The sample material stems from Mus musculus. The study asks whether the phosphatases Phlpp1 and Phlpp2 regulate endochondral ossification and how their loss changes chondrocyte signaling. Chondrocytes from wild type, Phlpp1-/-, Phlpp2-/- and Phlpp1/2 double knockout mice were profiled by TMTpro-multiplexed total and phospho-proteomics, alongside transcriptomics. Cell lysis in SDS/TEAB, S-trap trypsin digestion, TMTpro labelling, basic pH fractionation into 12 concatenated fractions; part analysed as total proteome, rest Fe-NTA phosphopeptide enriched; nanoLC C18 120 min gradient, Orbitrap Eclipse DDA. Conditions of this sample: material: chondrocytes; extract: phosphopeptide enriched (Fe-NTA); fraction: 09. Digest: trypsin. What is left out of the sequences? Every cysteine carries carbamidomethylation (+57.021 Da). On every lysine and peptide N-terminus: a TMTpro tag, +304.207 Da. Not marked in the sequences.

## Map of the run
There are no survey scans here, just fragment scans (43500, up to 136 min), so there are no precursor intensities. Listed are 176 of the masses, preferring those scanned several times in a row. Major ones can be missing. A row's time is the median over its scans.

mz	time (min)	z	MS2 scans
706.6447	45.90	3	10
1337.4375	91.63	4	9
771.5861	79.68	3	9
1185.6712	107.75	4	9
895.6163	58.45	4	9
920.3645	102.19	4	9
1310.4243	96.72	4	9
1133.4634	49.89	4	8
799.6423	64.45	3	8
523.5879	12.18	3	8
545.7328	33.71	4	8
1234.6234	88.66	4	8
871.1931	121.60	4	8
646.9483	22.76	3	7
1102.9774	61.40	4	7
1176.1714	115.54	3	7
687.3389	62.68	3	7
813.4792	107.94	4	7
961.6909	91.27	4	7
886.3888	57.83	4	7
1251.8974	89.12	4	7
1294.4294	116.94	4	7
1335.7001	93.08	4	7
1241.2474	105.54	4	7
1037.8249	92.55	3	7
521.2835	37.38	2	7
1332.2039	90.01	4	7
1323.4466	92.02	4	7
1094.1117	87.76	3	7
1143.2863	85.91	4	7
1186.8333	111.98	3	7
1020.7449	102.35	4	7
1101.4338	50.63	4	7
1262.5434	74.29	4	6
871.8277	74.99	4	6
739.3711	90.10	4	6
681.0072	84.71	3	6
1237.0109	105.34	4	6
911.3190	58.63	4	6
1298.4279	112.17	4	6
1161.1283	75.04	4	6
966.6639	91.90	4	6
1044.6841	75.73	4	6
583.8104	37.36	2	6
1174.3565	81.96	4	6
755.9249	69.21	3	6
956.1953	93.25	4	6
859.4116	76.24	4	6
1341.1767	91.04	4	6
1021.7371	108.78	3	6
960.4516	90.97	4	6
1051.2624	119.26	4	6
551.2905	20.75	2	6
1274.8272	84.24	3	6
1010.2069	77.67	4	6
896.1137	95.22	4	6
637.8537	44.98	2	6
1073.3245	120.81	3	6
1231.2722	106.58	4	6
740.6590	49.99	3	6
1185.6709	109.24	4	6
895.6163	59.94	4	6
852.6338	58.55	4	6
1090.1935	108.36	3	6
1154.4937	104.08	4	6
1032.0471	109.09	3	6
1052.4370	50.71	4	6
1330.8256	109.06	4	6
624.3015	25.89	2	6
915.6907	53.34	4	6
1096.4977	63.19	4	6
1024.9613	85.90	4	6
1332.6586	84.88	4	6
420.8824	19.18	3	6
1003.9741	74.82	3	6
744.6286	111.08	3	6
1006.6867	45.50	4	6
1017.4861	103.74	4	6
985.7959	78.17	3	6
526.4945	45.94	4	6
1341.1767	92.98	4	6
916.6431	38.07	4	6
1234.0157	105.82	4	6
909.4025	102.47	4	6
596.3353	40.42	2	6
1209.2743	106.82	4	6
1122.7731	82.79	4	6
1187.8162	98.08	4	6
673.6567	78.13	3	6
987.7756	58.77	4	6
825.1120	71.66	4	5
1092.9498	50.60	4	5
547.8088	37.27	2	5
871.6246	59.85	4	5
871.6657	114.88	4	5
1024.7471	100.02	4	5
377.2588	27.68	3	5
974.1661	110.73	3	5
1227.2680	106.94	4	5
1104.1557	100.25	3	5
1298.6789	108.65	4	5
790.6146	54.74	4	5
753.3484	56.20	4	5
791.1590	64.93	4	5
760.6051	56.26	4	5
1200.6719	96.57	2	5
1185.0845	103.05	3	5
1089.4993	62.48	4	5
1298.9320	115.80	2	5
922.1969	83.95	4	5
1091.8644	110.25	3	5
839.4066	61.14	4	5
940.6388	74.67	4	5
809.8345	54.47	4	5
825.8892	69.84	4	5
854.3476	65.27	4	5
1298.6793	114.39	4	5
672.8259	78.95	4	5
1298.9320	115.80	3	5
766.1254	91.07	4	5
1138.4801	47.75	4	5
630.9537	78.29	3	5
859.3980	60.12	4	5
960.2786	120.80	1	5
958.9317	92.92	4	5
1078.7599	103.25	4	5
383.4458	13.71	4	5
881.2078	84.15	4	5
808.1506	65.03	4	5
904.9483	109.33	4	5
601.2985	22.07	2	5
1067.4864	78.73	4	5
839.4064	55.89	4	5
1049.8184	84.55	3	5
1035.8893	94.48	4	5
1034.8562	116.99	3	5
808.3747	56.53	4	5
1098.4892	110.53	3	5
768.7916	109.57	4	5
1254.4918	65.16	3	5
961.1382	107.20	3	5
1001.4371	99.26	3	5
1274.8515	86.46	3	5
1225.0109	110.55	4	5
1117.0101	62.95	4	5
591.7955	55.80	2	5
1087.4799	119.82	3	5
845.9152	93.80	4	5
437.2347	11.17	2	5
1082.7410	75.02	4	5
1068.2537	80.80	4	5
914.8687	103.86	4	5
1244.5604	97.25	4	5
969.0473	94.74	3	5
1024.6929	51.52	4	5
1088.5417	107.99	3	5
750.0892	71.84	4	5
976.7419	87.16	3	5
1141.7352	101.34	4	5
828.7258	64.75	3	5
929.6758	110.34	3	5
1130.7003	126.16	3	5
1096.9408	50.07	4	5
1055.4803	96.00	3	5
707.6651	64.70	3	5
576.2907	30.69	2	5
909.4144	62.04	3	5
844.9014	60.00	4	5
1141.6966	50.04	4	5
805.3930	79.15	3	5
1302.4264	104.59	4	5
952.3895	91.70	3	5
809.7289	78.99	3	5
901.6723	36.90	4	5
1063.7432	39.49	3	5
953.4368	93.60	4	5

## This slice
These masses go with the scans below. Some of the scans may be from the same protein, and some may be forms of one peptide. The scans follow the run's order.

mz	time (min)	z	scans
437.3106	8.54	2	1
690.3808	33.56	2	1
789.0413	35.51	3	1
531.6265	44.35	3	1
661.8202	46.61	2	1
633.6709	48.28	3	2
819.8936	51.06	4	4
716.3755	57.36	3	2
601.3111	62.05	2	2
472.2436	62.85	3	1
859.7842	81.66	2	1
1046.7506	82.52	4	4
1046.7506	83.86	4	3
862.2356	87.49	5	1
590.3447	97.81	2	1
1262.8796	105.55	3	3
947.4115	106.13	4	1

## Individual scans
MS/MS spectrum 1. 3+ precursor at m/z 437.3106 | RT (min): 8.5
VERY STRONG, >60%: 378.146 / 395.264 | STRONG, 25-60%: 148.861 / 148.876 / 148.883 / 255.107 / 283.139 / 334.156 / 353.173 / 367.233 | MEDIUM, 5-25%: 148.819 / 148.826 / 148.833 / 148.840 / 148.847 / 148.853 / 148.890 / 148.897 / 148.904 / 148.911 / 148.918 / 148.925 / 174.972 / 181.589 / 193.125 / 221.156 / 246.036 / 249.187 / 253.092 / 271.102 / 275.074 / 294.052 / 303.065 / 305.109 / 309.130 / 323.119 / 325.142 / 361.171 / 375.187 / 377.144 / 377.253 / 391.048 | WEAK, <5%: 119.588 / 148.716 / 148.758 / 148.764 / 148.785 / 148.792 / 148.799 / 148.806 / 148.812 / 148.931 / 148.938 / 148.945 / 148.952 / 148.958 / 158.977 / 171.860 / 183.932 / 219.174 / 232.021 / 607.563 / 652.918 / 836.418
Peak identities: no assignments
Rank 1: unassigned

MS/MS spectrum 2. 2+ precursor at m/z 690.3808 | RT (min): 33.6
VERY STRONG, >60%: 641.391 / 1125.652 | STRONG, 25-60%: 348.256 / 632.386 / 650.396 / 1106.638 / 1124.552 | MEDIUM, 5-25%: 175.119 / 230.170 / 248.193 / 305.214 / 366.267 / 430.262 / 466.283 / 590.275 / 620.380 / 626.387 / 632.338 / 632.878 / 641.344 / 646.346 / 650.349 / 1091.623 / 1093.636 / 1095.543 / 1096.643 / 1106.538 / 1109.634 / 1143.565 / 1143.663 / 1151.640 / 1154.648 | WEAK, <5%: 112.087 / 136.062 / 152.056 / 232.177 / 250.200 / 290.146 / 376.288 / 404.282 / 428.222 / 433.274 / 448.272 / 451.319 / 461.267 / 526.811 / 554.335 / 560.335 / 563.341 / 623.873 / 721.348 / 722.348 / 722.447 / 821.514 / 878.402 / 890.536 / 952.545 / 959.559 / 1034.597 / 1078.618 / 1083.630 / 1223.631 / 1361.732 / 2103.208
Peak identities: no assignments
Rank 1: unknown

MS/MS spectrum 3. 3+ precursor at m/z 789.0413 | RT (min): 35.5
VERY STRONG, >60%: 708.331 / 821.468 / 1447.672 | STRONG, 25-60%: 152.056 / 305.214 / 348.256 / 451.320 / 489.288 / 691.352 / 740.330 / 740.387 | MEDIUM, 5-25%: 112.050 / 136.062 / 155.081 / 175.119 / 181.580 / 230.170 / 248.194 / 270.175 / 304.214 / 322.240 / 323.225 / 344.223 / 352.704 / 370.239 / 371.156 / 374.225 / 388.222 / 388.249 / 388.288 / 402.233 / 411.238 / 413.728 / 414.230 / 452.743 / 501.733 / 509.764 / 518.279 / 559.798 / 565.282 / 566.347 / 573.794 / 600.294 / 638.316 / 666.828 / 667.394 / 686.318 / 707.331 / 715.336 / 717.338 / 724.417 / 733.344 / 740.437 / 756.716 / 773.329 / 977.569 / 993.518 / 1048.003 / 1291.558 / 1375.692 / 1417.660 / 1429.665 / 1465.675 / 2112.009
Peak identities: no assignments
Rank 1: no confident match

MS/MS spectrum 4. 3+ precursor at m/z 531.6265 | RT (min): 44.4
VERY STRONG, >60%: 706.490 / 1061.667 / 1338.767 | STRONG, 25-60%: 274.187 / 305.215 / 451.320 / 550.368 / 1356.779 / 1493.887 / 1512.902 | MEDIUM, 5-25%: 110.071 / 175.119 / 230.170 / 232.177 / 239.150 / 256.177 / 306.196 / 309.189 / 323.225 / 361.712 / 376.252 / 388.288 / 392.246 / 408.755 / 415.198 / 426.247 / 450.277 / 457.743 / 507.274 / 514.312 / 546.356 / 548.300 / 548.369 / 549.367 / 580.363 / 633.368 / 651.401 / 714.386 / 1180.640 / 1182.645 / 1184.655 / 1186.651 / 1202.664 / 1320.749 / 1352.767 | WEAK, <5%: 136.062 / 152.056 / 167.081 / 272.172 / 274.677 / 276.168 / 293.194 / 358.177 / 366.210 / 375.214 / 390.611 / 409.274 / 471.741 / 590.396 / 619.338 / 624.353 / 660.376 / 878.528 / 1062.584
Peak identities:
451.320	y1 +K
580.363	y2 +E
651.401	y3 +A
878.528	y5 +NL
392.246	b1 +S
274.677	b2++ +R
358.177	b3++ +S(+79.97)
415.198	b4++ +N
471.741	b5++ +L
309.189	b3-H3PO4++
366.210	b4-H3PO4++
305.215	cleaved tag
Rank 1: SRS(+79.97)NLAEK
How sure: probable, 90%

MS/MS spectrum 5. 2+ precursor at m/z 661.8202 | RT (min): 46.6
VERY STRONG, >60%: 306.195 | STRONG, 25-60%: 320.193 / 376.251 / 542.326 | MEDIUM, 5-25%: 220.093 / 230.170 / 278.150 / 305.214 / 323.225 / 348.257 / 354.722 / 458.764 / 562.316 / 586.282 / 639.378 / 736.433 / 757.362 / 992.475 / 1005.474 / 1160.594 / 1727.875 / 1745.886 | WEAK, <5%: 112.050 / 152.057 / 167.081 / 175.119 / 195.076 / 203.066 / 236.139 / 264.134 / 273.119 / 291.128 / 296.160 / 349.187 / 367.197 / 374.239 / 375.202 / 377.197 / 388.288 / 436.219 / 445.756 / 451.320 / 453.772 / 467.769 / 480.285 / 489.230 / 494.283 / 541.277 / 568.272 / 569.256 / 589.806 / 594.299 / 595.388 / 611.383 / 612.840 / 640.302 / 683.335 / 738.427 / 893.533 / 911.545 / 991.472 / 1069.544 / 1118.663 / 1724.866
Peak identities:
220.093	y2 +SN
291.128	y3 +A
489.230	y5 +PT
586.282	y6 +P
683.335	y7 +P
376.251	b1 +A
640.302	b3 +PS(+79.97)
203.066	y2-NH3
273.119	y3-H2O
568.272	y6-H2O
569.256	y6-NH3
542.326	b3-H3PO4
639.378	b4-H3PO4
736.433	b5-H3PO4
348.257	a1
278.150	internal PPT-H2O
296.160	internal PPT
367.197	internal PPTA
305.214	cleaved tag
Rank 1: APS(+79.97)PPPTASN
How sure: secure, 99%

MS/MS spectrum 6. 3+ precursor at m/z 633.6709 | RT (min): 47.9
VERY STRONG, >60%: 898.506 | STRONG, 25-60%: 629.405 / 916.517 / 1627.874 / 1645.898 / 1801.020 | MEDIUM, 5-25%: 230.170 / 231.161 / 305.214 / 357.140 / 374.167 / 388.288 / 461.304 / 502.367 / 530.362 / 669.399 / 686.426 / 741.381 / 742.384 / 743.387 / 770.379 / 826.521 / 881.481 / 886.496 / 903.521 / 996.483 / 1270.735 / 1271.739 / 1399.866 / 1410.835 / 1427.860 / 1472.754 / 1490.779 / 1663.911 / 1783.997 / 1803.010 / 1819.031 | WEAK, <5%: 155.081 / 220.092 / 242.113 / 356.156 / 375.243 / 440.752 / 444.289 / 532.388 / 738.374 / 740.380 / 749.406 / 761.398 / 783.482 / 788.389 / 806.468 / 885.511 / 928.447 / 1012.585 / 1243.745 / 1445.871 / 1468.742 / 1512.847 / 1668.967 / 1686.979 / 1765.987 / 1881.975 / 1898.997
Peak identities:
220.092	y2 +SN
374.167	y4 +PG
806.468	y5 +K
903.521	y6 +P
231.161	b1++ +R
996.483	b6
356.156	y4-H2O
357.140	y4-NH3
885.511	y6-H2O
886.496	y6-NH3
629.405	b3-H3PO4
686.426	b4-H3PO4
783.482	b5-H3PO4
898.506	b6-H3PO4
1427.860	b8-H3PO4
1668.967	b11-H3PO4
532.388	a2
1898.997	parent
242.113	internal PGS
305.214	cleaved tag
Rank 1: RVS(+79.97)GPDPKPGSN
How sure: secure, 99%

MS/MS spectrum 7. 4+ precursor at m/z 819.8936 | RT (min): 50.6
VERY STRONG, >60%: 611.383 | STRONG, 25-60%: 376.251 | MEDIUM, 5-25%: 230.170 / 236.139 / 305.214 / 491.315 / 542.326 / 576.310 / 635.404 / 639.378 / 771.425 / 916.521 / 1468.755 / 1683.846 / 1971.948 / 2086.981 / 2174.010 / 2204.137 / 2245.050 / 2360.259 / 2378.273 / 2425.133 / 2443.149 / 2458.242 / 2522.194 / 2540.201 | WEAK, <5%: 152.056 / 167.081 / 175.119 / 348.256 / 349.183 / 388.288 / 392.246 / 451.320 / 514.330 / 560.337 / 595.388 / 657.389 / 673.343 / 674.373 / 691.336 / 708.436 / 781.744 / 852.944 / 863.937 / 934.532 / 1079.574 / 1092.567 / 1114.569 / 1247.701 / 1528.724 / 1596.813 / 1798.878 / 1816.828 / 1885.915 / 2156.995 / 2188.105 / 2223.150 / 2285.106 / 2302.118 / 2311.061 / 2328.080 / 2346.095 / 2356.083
Against scan 5, this peptide measures about 1953.92 Da heavier. Shared peaks include scan 5's b1. Shifted by that mass: that scan's y2 to 2174.010 (y18 here), y3 to 2245.050 (y19 here).
Peak identities:
175.119	y1 +R
349.183	y3 +SS
576.310	y6 +GAV
691.336	y7 +D
1468.755	y11
1596.813	y12 +Q
1683.846	y13 +S
1798.878	y14 +N(+0.98)
1885.915	y15 +S
2086.981	y17 +NS
2174.010	y18 +S
2245.050	y19 +A
376.251	b1 +A
560.337	b3 +PS
657.389	b4 +P
2156.995	y18-NH3
2328.080	y20-H3PO4
2425.133	y21-H3PO4
2522.194	y22-H3PO4
542.326	b3-H2O
639.378	b4-H2O
934.532	b7-H3PO4
348.256	a1
305.214	cleaved tag
Rank 1: APSPPPT(+79.97)ASNSSN(+0.98)SQSEKEDGAVSSR
How sure: favoured, 80%
Other contenders: APSPPPT(+79.97)ASN(+0.98)SSNSQSEKEDGAVSSR - outside chance, 10%

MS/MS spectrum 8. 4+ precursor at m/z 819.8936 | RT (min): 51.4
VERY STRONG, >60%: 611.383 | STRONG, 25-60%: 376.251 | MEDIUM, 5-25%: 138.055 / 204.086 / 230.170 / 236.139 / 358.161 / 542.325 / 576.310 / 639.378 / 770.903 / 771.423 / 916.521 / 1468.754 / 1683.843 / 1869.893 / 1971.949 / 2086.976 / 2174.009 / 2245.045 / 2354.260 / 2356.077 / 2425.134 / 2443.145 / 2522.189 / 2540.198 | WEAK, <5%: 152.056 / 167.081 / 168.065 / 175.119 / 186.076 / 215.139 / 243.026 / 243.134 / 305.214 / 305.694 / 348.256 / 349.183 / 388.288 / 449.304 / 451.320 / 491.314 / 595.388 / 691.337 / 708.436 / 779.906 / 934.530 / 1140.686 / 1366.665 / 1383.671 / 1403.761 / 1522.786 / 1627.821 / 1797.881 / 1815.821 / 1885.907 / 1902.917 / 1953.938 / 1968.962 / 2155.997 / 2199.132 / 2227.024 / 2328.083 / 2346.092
Compared with scan 5, this peptide measures about 1953.92 Da heavier. The peaks in common include scan 5's b1. Shifted by that mass: that scan's y2 to 2174.009 (y18 here), y3 to 2245.045 (y19 here).
Peak identities:
175.119	y1 +R
349.183	y3 +SS
576.310	y6 +GAV
691.337	y7 +D
1468.754	y11
1683.843	y13 +SQ
1797.881	y14 +N
1971.949	y16 +SS
2086.976	y17 +N(+0.98)
2174.009	y18 +S
2245.045	y19 +A
376.251	b1 +A
1953.938	y16-H2O
2155.997	y18-H2O
2227.024	y19-H2O
2328.083	y20-H3PO4
2425.134	y21-H3PO4
2522.189	y22-H3PO4
542.325	b3-H2O
639.378	b4-H2O
934.530	b7-H3PO4
348.256	a1
305.214	cleaved tag
Rank 1: APSPPPT(+79.97)ASN(+0.98)SSNSQSEKEDGAVSSR
How sure: favoured, 80%
Other contenders: APSPPPT(+79.97)ASNSSN(+0.98)SQSEKEDGAVSSR - outside chance, 10%

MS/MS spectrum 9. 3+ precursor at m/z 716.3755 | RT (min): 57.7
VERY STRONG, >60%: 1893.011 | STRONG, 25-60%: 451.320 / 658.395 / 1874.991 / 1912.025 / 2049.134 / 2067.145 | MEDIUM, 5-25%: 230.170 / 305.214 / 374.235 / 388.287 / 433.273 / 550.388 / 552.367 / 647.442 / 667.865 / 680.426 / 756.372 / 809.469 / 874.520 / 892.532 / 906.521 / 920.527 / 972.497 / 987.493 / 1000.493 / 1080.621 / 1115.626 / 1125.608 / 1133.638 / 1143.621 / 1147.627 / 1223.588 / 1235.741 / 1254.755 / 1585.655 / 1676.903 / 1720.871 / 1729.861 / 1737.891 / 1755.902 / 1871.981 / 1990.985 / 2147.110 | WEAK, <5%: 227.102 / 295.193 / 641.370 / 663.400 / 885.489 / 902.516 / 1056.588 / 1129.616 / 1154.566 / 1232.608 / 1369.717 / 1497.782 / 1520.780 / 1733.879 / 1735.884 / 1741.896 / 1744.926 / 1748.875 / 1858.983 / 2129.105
Peak identities:
451.320	y1 +K
552.367	y2 +T
680.426	y3 +Q
809.469	y4 +E
906.521	y5 +P
1147.627	y8 +PGS
433.273	b1 +Q
295.193	b2++ +R
756.372	b3 +S(+79.97)
1000.493	b5 +PF
1154.566	b7 +PG
663.400	y3-NH3
1129.616	y8-H2O
658.395	b3-H3PO4
902.516	b5-H3PO4
1056.588	b7-H3PO4
1143.621	b8-H3PO4
1223.588	b8-H2O
1369.717	b10-H3PO4
1497.782	b11-H3PO4
972.497	a5
2147.110	parent
305.214	cleaved tag
Rank 1: QRS(+79.97)PFPGSPEQTK
How sure: secure, 99%

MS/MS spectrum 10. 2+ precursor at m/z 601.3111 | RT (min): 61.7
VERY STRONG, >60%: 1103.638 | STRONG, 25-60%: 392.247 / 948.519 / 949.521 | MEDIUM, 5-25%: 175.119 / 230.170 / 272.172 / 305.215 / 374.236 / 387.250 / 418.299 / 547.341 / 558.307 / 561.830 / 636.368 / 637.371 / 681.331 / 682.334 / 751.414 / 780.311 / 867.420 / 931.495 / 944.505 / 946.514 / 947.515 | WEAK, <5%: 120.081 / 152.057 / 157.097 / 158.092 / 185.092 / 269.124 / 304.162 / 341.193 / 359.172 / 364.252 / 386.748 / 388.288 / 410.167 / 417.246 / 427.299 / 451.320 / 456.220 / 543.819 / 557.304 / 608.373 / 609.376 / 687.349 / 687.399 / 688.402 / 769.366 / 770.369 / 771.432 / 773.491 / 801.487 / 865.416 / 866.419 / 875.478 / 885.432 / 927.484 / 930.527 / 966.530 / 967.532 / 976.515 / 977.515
Peak identities:
175.119	y1 +R
304.162	y2 +E
417.246	y3 +I
418.299	b1 +L
547.341	b2 +E
158.092	y1-NH3
557.304	y5-H3PO4
687.399	b4-H3PO4
305.215	cleaved tag
Rank 1: LEAS(+79.97)IER
How sure: probable, 90%

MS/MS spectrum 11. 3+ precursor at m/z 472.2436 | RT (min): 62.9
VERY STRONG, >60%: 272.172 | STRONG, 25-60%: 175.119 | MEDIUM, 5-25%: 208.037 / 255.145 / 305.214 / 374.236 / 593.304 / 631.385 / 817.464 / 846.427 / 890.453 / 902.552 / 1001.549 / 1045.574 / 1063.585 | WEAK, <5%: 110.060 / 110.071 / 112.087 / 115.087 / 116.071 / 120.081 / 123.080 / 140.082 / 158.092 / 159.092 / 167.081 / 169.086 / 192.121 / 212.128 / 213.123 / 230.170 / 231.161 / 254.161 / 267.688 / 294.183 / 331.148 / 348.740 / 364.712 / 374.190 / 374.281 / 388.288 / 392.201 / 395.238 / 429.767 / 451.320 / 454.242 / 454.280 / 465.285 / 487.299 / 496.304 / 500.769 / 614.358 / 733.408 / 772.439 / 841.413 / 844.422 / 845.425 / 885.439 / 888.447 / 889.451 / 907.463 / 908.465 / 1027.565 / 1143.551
Peak identities:
175.119	y1 +R
272.172	y2 +P
231.161	b1++ +R
1143.551	b6
158.092	y1-NH3
254.161	y2-H2O
255.145	y2-NH3
631.385	b3-H3PO4
817.464	b4-H3PO4
1045.574	b6-H3PO4
112.087	R-NH3 immonium
159.092	W immonium
305.214	cleaved tag
Rank 1: RTS(+79.97)WIDPR
How sure: uncertain, 60%
Other contenders: RT(+79.97)SWIDPR - outside chance, 30%

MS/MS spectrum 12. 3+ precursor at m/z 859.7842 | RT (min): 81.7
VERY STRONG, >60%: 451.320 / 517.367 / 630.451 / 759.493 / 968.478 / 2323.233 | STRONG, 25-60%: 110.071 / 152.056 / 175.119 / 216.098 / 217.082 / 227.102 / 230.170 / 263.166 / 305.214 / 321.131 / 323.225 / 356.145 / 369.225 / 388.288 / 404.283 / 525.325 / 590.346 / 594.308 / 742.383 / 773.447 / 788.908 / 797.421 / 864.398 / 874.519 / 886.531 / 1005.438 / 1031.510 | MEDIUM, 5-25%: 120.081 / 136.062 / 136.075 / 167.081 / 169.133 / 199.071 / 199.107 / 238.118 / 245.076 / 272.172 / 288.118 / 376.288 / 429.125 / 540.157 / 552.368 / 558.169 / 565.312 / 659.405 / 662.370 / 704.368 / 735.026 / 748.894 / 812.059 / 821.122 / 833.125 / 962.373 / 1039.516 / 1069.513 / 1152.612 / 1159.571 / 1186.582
Peak identities:
175.119	y1 +R
272.172	y2 +P
369.225	y3 +P
525.325	y4 +R
263.166	y4++
748.894	y14++
797.421	y15++ +P
788.908	y15-NH3++
659.405	b4-H3PO4
773.447	b5-H3PO4
886.531	b6-H3PO4
305.214	cleaved tag
Rank 1: T(+79.97)ASLNLPPQSTVSSLGDRPPR
How sure: uncertain, 45%
Other contenders: TAS(+79.97)LNLPPQSTVSSLGDRPPR - uncertain, 40%

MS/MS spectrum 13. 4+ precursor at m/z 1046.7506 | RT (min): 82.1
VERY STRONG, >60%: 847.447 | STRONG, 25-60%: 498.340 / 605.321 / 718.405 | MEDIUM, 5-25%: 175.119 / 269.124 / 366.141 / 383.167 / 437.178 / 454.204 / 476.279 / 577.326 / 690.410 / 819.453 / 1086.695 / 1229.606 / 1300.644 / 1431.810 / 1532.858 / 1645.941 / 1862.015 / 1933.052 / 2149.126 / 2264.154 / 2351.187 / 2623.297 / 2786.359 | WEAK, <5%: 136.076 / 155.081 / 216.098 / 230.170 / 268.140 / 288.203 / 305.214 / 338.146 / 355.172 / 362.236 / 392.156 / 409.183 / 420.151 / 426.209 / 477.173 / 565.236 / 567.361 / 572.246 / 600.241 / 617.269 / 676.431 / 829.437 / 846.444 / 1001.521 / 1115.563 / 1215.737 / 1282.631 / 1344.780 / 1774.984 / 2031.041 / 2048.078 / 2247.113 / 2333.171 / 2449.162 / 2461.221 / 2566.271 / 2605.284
Peak identities:
175.119	y1 +R
288.203	y2 +I
498.340	y4 +PL
2031.041	y15
2247.113	y17 +TD
2449.162	y19 +SD
362.236	b1 +G
476.279	b2 +N
605.321	b3 +E
718.405	b4 +I
847.447	b5 +E
1001.521	b7 +PG
1115.563	b8 +N
1229.606	b9 +N
1300.644	b10 +A
567.361	y5-H3PO4
1086.695	y7-H3PO4
1215.737	y8-H3PO4
1344.780	y9-H3PO4
1431.810	y10-H3PO4
1532.858	y11-H3PO4
1645.941	y12-H3PO4
1774.984	y13-H3PO4
1862.015	y14-H3PO4
1933.052	y15-H3PO4
2048.078	y16-H3PO4
2149.126	y17-H3PO4
2264.154	y18-H3PO4
2351.187	y19-H3PO4
2566.271	y21-H3PO4
2623.297	y22-H3PO4
2786.359	y23-H3PO4
829.437	b5-H2O
1282.631	b10-H2O
577.326	a3
690.410	a4
819.453	a5
155.081	internal PG
216.098	internal SQ
269.124	internal PGN
383.167	internal PGNN
454.204	internal PGNNA
617.269	internal PGNNAY
136.076	Y immonium
305.214	cleaved tag
Rank 1: GNEIEPGNNAYGSQSDTDASELTSEESKS(+79.97)PLIR
How sure: probable, 95%

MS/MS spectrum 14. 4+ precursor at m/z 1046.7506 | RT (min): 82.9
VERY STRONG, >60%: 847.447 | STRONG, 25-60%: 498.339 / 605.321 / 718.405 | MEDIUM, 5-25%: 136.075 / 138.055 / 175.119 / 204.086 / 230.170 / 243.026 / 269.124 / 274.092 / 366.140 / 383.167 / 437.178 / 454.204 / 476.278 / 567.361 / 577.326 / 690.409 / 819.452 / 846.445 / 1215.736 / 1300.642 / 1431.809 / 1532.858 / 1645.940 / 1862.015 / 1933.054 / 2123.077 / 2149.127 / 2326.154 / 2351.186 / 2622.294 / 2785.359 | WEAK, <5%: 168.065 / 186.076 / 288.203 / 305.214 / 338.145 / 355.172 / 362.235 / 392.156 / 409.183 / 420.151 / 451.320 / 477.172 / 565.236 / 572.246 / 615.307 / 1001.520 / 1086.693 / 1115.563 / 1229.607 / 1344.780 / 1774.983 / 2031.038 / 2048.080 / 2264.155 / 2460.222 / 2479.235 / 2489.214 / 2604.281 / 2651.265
Same precursor as scan 13. Shared peaks include that scan's b7, b8, b9, b10, y1, y2, y4 and y15.
Peak identities:
175.119	y1 +R
288.203	y2 +I
498.339	y4 +PL
2031.038	y15
362.235	b1 +G
476.278	b2 +N
605.321	b3 +E
718.405	b4 +I
847.447	b5 +E
1001.520	b7 +PG
1115.563	b8 +N
1229.607	b9 +N
1300.642	b10 +A
567.361	y5-H3PO4
1086.693	y7-H3PO4
1215.736	y8-H3PO4
1344.780	y9-H3PO4
1431.809	y10-H3PO4
1532.858	y11-H3PO4
1645.940	y12-H3PO4
1774.983	y13-H3PO4
1862.015	y14-H3PO4
1933.054	y15-H3PO4
2048.080	y16-H3PO4
2149.127	y17-H3PO4
2264.155	y18-H3PO4
2351.186	y19-H3PO4
2479.235	y20-H3PO4
577.326	a3
690.409	a4
819.452	a5
269.124	internal PGN
383.167	internal PGNN
454.204	internal PGNNA
136.075	Y immonium
305.214	cleaved tag
Rank 1: GNEIEPGNNAYGSQSDTDASELTSEESKS(+79.97)PLIR
How sure: probable, 95%

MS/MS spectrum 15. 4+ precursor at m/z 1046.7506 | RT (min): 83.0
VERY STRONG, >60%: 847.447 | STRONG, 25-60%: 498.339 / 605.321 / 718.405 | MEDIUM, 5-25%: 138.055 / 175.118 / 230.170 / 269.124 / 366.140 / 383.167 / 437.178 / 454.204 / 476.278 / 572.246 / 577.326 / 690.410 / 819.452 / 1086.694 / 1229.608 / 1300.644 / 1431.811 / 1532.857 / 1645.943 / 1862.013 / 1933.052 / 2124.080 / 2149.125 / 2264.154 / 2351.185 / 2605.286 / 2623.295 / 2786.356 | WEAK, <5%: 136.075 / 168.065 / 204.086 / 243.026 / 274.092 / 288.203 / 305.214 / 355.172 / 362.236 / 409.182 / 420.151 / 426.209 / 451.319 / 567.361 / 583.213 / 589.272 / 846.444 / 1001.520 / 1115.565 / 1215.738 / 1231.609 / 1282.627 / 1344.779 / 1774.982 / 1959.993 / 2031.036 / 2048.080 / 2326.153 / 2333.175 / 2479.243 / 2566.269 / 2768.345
Same precursor as scan 13. Recurring here: that scan's b7, b8, b9, b10, y1, y2, y4 and y15.
Peak identities:
175.118	y1 +R
288.203	y2 +I
498.339	y4 +PL
1959.993	y14
2031.036	y15 +A
362.236	b1 +G
476.278	b2 +N
605.321	b3 +E
718.405	b4 +I
847.447	b5 +E
1001.520	b7 +PG
1115.565	b8 +N
1229.608	b9 +N
1300.644	b10 +A
567.361	y5-H3PO4
1086.694	y7-H3PO4
1215.738	y8-H3PO4
1344.779	y9-H3PO4
1431.811	y10-H3PO4
1532.857	y11-H3PO4
1645.943	y12-H3PO4
1774.982	y13-H3PO4
1862.013	y14-H3PO4
1933.052	y15-H3PO4
2048.080	y16-H3PO4
2149.125	y17-H3PO4
2264.154	y18-H3PO4
2351.185	y19-H3PO4
2479.243	y20-H3PO4
2566.269	y21-H3PO4
2623.295	y22-H3PO4
2786.356	y23-H3PO4
1282.627	b10-H2O
577.326	a3
690.410	a4
819.452	a5
269.124	internal PGN
383.167	internal PGNN
454.204	internal PGNNA
136.075	Y immonium
305.214	cleaved tag
Rank 1: GNEIEPGNNAYGSQSDTDASELTSEESKS(+79.97)PLIR
How sure: probable, 95%

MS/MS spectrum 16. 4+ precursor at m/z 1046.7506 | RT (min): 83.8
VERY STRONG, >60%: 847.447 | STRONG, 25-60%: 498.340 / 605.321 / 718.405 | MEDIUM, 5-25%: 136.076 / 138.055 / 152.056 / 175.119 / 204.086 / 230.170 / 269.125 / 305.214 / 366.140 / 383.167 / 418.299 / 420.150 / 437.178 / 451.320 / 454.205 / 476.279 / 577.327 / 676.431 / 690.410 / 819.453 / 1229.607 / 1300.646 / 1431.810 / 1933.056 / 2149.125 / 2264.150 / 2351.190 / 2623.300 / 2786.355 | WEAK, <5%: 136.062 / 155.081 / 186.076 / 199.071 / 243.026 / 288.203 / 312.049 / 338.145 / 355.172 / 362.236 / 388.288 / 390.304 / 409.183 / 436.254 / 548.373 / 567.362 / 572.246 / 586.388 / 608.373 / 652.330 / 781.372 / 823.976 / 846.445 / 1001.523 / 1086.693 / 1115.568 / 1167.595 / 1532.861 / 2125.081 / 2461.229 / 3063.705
The same precursor as scan 13, but 2 min later. Shared peaks include that scan's b5, b7, b8, b9, b10, y1, y2 and y4.
Peak identities:
175.119	y1 +R
288.203	y2 +I
498.340	y4 +PL
362.236	b1 +G
476.279	b2 +N
605.321	b3 +E
718.405	b4 +I
847.447	b5 +E
1001.523	b7 +PG
1115.568	b8 +N
1229.607	b9 +N
1300.646	b10 +A
567.362	y5-H3PO4
1086.693	y7-H3PO4
608.373	y8-H3PO4++
1431.810	y10-H3PO4
1532.861	y11-H3PO4
1933.056	y15-H3PO4
2149.125	y17-H3PO4
2264.150	y18-H3PO4
2351.190	y19-H3PO4
2623.300	y22-H3PO4
2786.355	y23-H3PO4
577.327	a3
690.410	a4
819.453	a5
155.081	internal PG
269.125	internal PGN
383.167	internal PGNN
454.205	internal PGNNA
136.076	Y immonium
305.214	cleaved tag
Rank 1: GNEIEPGNNAYGSQSDTDASELTSEESKS(+79.97)PLIR
How sure: probable, 95%
Other contenders: GNEIEPGNNAYGSQSDTDASELTSEES(+79.97)KSPLIR - outside chance, 5%

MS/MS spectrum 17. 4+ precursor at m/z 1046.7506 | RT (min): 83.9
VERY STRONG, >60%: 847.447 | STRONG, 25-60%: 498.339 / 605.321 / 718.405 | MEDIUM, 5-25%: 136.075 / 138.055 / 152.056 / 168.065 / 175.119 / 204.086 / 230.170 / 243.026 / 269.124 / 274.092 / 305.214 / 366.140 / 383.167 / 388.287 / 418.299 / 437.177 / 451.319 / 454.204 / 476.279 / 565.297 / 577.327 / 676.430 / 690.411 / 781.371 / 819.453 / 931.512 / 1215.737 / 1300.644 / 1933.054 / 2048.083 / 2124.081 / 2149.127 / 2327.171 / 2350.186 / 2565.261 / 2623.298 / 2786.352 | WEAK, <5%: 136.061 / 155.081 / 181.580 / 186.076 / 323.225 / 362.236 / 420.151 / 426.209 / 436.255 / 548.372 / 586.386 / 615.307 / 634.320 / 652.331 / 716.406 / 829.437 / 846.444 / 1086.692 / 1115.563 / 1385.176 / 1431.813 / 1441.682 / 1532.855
The same precursor as scan 13, but 2 min later. Shared peaks include scan 13's b2, b3, b4, b5, b8, b10, y1 and y4.
Peak identities:
175.119	y1 +R
498.339	y4 +PLI
362.236	b1 +G
476.279	b2 +N
605.321	b3 +E
718.405	b4 +I
847.447	b5 +E
1115.563	b8 +PGN
1300.644	b10 +NA
1086.692	y7-H3PO4
1215.737	y8-H3PO4
1431.813	y10-H3PO4
716.406	y10-H3PO4++
1532.855	y11-H3PO4
931.512	y14-H3PO4++
1933.054	y15-H3PO4
2048.083	y16-H3PO4
2149.127	y17-H3PO4
2623.298	y22-H3PO4
2786.352	y23-H3PO4
829.437	b5-H2O
577.327	a3
690.411	a4
819.453	a5
155.081	internal PG
269.124	internal PGN
383.167	internal PGNN
454.204	internal PGNNA
136.075	Y immonium
305.214	cleaved tag
Rank 1: GNEIEPGNNAYGSQSDTDASELTSEESKS(+79.97)PLIR
How sure: favoured, 80%
Other contenders: GNEIEPGNNAYGSQSDTDASELTSEES(+79.97)KSPLIR - outside chance, 15%

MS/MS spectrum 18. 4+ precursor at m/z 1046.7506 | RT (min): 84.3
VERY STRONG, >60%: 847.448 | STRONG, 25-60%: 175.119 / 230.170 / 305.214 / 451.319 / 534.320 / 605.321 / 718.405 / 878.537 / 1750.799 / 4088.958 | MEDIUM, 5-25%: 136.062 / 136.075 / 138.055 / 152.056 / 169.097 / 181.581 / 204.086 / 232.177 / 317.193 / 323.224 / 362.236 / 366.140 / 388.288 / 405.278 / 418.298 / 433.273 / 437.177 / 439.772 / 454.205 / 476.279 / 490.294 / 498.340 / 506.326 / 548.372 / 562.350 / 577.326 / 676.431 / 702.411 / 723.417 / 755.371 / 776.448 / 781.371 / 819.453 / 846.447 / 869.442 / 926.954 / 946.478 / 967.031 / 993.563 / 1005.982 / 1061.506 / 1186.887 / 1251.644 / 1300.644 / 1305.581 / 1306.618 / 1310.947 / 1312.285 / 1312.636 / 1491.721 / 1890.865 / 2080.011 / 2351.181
The same precursor as scan 13, but 2 min later. Shared peaks include scan 13's b1, b2, b3, b4, b5, b10, y1 and y4.
Peak identities:
175.119	y1 +R
498.340	y4 +PLI
362.236	b1 +G
476.279	b2 +N
605.321	b3 +E
718.405	b4 +I
847.448	b5 +E
1300.644	b10
967.031	y15-H3PO4++
2351.181	y19-H3PO4
577.326	a3
819.453	a5
454.205	internal PGNNA
136.075	Y immonium
305.214	cleaved tag
Rank 1: GNEIEPGNNAYGSQSDTDASELTSEESKS(+79.97)PLIR
How sure: uncertain, 60%
Other contenders: GNEIEPGNNAYGSQSDTDASELTSEES(+79.97)KSPLIR - outside chance, 10%; GNEIEPGNNAYGSQSDTDAS(+79.97)ELTSEESKSPLIR - outside chance, 5%; none of these - outside chance, 25%

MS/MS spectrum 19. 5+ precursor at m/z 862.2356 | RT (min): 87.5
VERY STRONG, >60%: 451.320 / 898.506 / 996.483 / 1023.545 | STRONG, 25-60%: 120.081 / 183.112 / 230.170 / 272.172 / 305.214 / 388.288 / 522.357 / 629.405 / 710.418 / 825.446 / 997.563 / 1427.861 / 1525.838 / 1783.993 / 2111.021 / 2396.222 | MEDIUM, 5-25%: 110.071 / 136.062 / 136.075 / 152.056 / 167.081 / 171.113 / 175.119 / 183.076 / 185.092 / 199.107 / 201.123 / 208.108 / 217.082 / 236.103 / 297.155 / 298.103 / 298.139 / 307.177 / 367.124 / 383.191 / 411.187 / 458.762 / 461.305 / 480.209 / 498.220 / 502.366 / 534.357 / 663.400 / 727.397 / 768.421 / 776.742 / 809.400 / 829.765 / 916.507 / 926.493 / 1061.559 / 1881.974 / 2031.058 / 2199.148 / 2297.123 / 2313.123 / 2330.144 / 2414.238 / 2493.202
Peak identities:
451.320	y1 +K
522.357	y2 +A
710.418	y4 +GM
825.446	y5 +N(+0.98)
926.493	y6 +T
1023.545	y7 +P
996.483	b6
1525.838	b8 +PK
629.405	b3-H3PO4
898.506	b6-H3PO4
1427.861	b8-H3PO4
2111.021	b14-NH3
2493.202	b18-H2O
297.155	internal PAQ
305.214	cleaved tag
Rank 1: RVS(+79.97)GPDPKPGSNCSPAQSALSEVSSVPTN(+0.98)GMAK picked at isotope +1
How sure: probable, 90%

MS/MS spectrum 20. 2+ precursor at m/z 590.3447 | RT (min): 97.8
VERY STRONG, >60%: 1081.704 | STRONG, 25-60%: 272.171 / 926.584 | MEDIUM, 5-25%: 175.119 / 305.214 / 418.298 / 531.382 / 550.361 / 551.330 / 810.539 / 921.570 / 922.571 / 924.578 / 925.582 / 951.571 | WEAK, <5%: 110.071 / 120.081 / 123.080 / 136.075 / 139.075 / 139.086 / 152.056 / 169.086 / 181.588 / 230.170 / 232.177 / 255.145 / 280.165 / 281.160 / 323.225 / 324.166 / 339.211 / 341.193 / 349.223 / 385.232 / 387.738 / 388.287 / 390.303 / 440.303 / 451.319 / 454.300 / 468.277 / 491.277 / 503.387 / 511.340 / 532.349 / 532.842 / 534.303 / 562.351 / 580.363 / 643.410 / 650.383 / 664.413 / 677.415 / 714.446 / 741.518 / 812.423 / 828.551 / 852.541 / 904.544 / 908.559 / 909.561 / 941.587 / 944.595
Peak identities:
175.119	y1 +R
272.171	y2 +P
418.298	b1 +L
531.382	b2 +L
741.518	b4 +PL
255.145	y2-NH3
341.193	y3-H3PO4
551.330	y5-H3PO4
664.413	y6-H3PO4
810.539	b5-H3PO4
390.303	a1
503.387	a2
305.214	cleaved tag
Rank 1: LLPLS(+79.97)PR
How sure: secure, 99%

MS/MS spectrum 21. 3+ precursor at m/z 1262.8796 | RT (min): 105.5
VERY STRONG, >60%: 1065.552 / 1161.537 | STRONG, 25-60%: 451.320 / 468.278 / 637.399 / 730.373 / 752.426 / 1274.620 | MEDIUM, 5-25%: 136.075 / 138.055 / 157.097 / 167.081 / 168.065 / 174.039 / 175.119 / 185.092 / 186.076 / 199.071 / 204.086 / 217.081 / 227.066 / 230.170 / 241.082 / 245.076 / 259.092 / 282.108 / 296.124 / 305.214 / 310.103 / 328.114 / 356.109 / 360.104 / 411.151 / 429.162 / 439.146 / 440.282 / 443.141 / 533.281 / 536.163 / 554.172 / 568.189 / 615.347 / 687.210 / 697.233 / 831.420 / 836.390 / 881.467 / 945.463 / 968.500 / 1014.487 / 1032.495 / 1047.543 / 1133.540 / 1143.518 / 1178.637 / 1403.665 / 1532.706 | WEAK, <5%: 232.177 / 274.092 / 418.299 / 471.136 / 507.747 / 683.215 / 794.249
Peak identities:
451.320	y1 +K
637.399	y2 +W
752.426	y3 +D
881.467	y4 +E
968.500	y5 +S
1065.552	y6 +P
533.281	y6++
1178.637	y7 +I
468.278	b1 +Y
615.347	b2 +F
730.373	b3 +D
831.420	b4 +T
945.463	b5 +N
1032.495	b6 +S
1161.537	b7 +E
1274.620	b8 +I
1403.665	b9 +E
1532.706	b10 +E
1047.543	y6-H2O
1014.487	b6-H2O
1143.518	b7-H2O
440.282	a1
1133.540	a7
157.097	internal PS-CO
167.081	internal PS-H2O
185.092	internal PS
199.071	internal DT-H2O
217.081	internal DT
227.066	internal ED-H2O
241.082	internal EE-H2O
245.076	internal ED
259.092	internal EE
360.104	internal DED
429.162	internal PSED
136.075	Y immonium
305.214	cleaved tag
Rank 1: YFDTNSEIEEES(+79.97)EEDEDYIPSEDWK
How sure: favoured, 75%
Other contenders: YFDTNSEIEEESEEDEDY(+79.97)IPSEDWK - outside chance, 20%

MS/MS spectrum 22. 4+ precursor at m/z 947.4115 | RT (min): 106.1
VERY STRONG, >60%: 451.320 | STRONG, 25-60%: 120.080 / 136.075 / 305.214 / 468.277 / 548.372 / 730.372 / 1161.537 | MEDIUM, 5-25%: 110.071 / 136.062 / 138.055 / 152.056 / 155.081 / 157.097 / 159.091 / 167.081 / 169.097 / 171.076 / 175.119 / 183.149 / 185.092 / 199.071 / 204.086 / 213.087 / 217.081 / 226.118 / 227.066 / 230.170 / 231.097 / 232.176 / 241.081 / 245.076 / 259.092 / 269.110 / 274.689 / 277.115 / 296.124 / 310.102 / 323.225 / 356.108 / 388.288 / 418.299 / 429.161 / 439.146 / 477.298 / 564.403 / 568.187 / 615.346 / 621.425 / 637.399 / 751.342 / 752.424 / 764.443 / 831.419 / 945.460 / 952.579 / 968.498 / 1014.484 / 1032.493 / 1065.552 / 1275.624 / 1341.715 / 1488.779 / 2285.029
Peak identities:
451.320	y1 +K
637.399	y2 +W
752.424	y3 +D
968.498	y5 +SE
1065.552	y6 +P
468.277	b1 +Y
615.346	b2 +F
730.372	b3 +D
831.419	b4 +T
945.460	b5 +N
1032.493	b6 +S
1161.537	b7 +E
1014.484	b6-H2O
157.097	internal PS-CO
167.081	internal PS-H2O
185.092	internal PS
199.071	internal DT-H2O
217.081	internal DT
227.066	internal ED-H2O
231.097	internal EE-CO
241.081	internal EE-H2O
245.076	internal ED
259.092	internal EE
429.161	internal PSED
120.080	F immonium
136.075	Y immonium
159.091	W immonium
305.214	cleaved tag
Rank 1: YFDTNSEIEEES(+79.97)EEDEDYIPSEDWK
How sure: favoured, 80%
Other contenders: YFDTNSEIEEESEEDEDY(+79.97)IPSEDWK - outside chance, 20%

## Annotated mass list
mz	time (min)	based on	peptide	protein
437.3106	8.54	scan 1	no label	-
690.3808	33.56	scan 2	no label	-
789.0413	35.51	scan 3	no label	-
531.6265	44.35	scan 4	SRS(+79.97)NLAEK	Wwc2
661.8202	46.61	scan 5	APS(+79.97)PPPTASN	Mier1
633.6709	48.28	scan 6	RVS(+79.97)GPDPKPGSN	Uba1
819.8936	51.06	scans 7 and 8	APSPPPT(+79.97)ASN(+0.98)SSNSQSEKEDGAVSSR (uncertain)	Mier1
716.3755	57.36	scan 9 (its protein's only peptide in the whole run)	QRS(+79.97)PFPGSPEQTK	Wdr4 (rests on one peptide)
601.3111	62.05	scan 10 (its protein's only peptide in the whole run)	LEAS(+79.97)IER	Gng12 (rests on one peptide)
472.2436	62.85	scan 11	RTS(+79.97)WIDPR (site uncertain)	Wwc2
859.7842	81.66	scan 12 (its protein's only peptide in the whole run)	T(+79.97)ASLNLPPQSTVSSLGDRPPR (site uncertain)	Rin3 (rests on one peptide)
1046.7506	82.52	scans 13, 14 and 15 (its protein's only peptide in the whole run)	GNEIEPGNNAYGSQSDTDASELTSEESKS(+79.97)PLIR	Abcb1b (rests on one peptide)
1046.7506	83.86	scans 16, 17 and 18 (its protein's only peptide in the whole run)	GNEIEPGNNAYGSQSDTDASELTSEESKS(+79.97)PLIR (site uncertain)	Abcb1b (rests on one peptide)
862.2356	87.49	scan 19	RVS(+79.97)GPDPKPGSNCSPAQSALSEVSSVPTN(+0.98)GMAK picked at isotope +1	Uba1
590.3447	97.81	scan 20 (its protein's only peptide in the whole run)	LLPLS(+79.97)PR	Cdc6 (rests on one peptide)
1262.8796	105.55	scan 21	YFDTNSEIEEES(+79.97)EEDEDYIPSEDWK (site uncertain)	Mier1
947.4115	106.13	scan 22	YFDTNSEIEEES(+79.97)EEDEDYIPSEDWK (site uncertain)	Mier1

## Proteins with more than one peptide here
- Scans 4 and 11: 2 peptides of Protein WWC2 (Wwc2, Q6NXJ0). These scans cover residues 35-42 and 298-305 of its 1187 residues.
- Scans 5, 7, 8, 21 and 22: 3 peptides of Mesoderm induction early response protein 1 (Mier1, Q5UAK0). These scans cover residues 154-178 and 374-399 of its 511 residues.
- Scans 6 and 19: 2 peptides of Ubiquitin-like modifier-activating enzyme 1 (Uba1, Q02053). These scans cover residues 11-43 of its 1058 residues.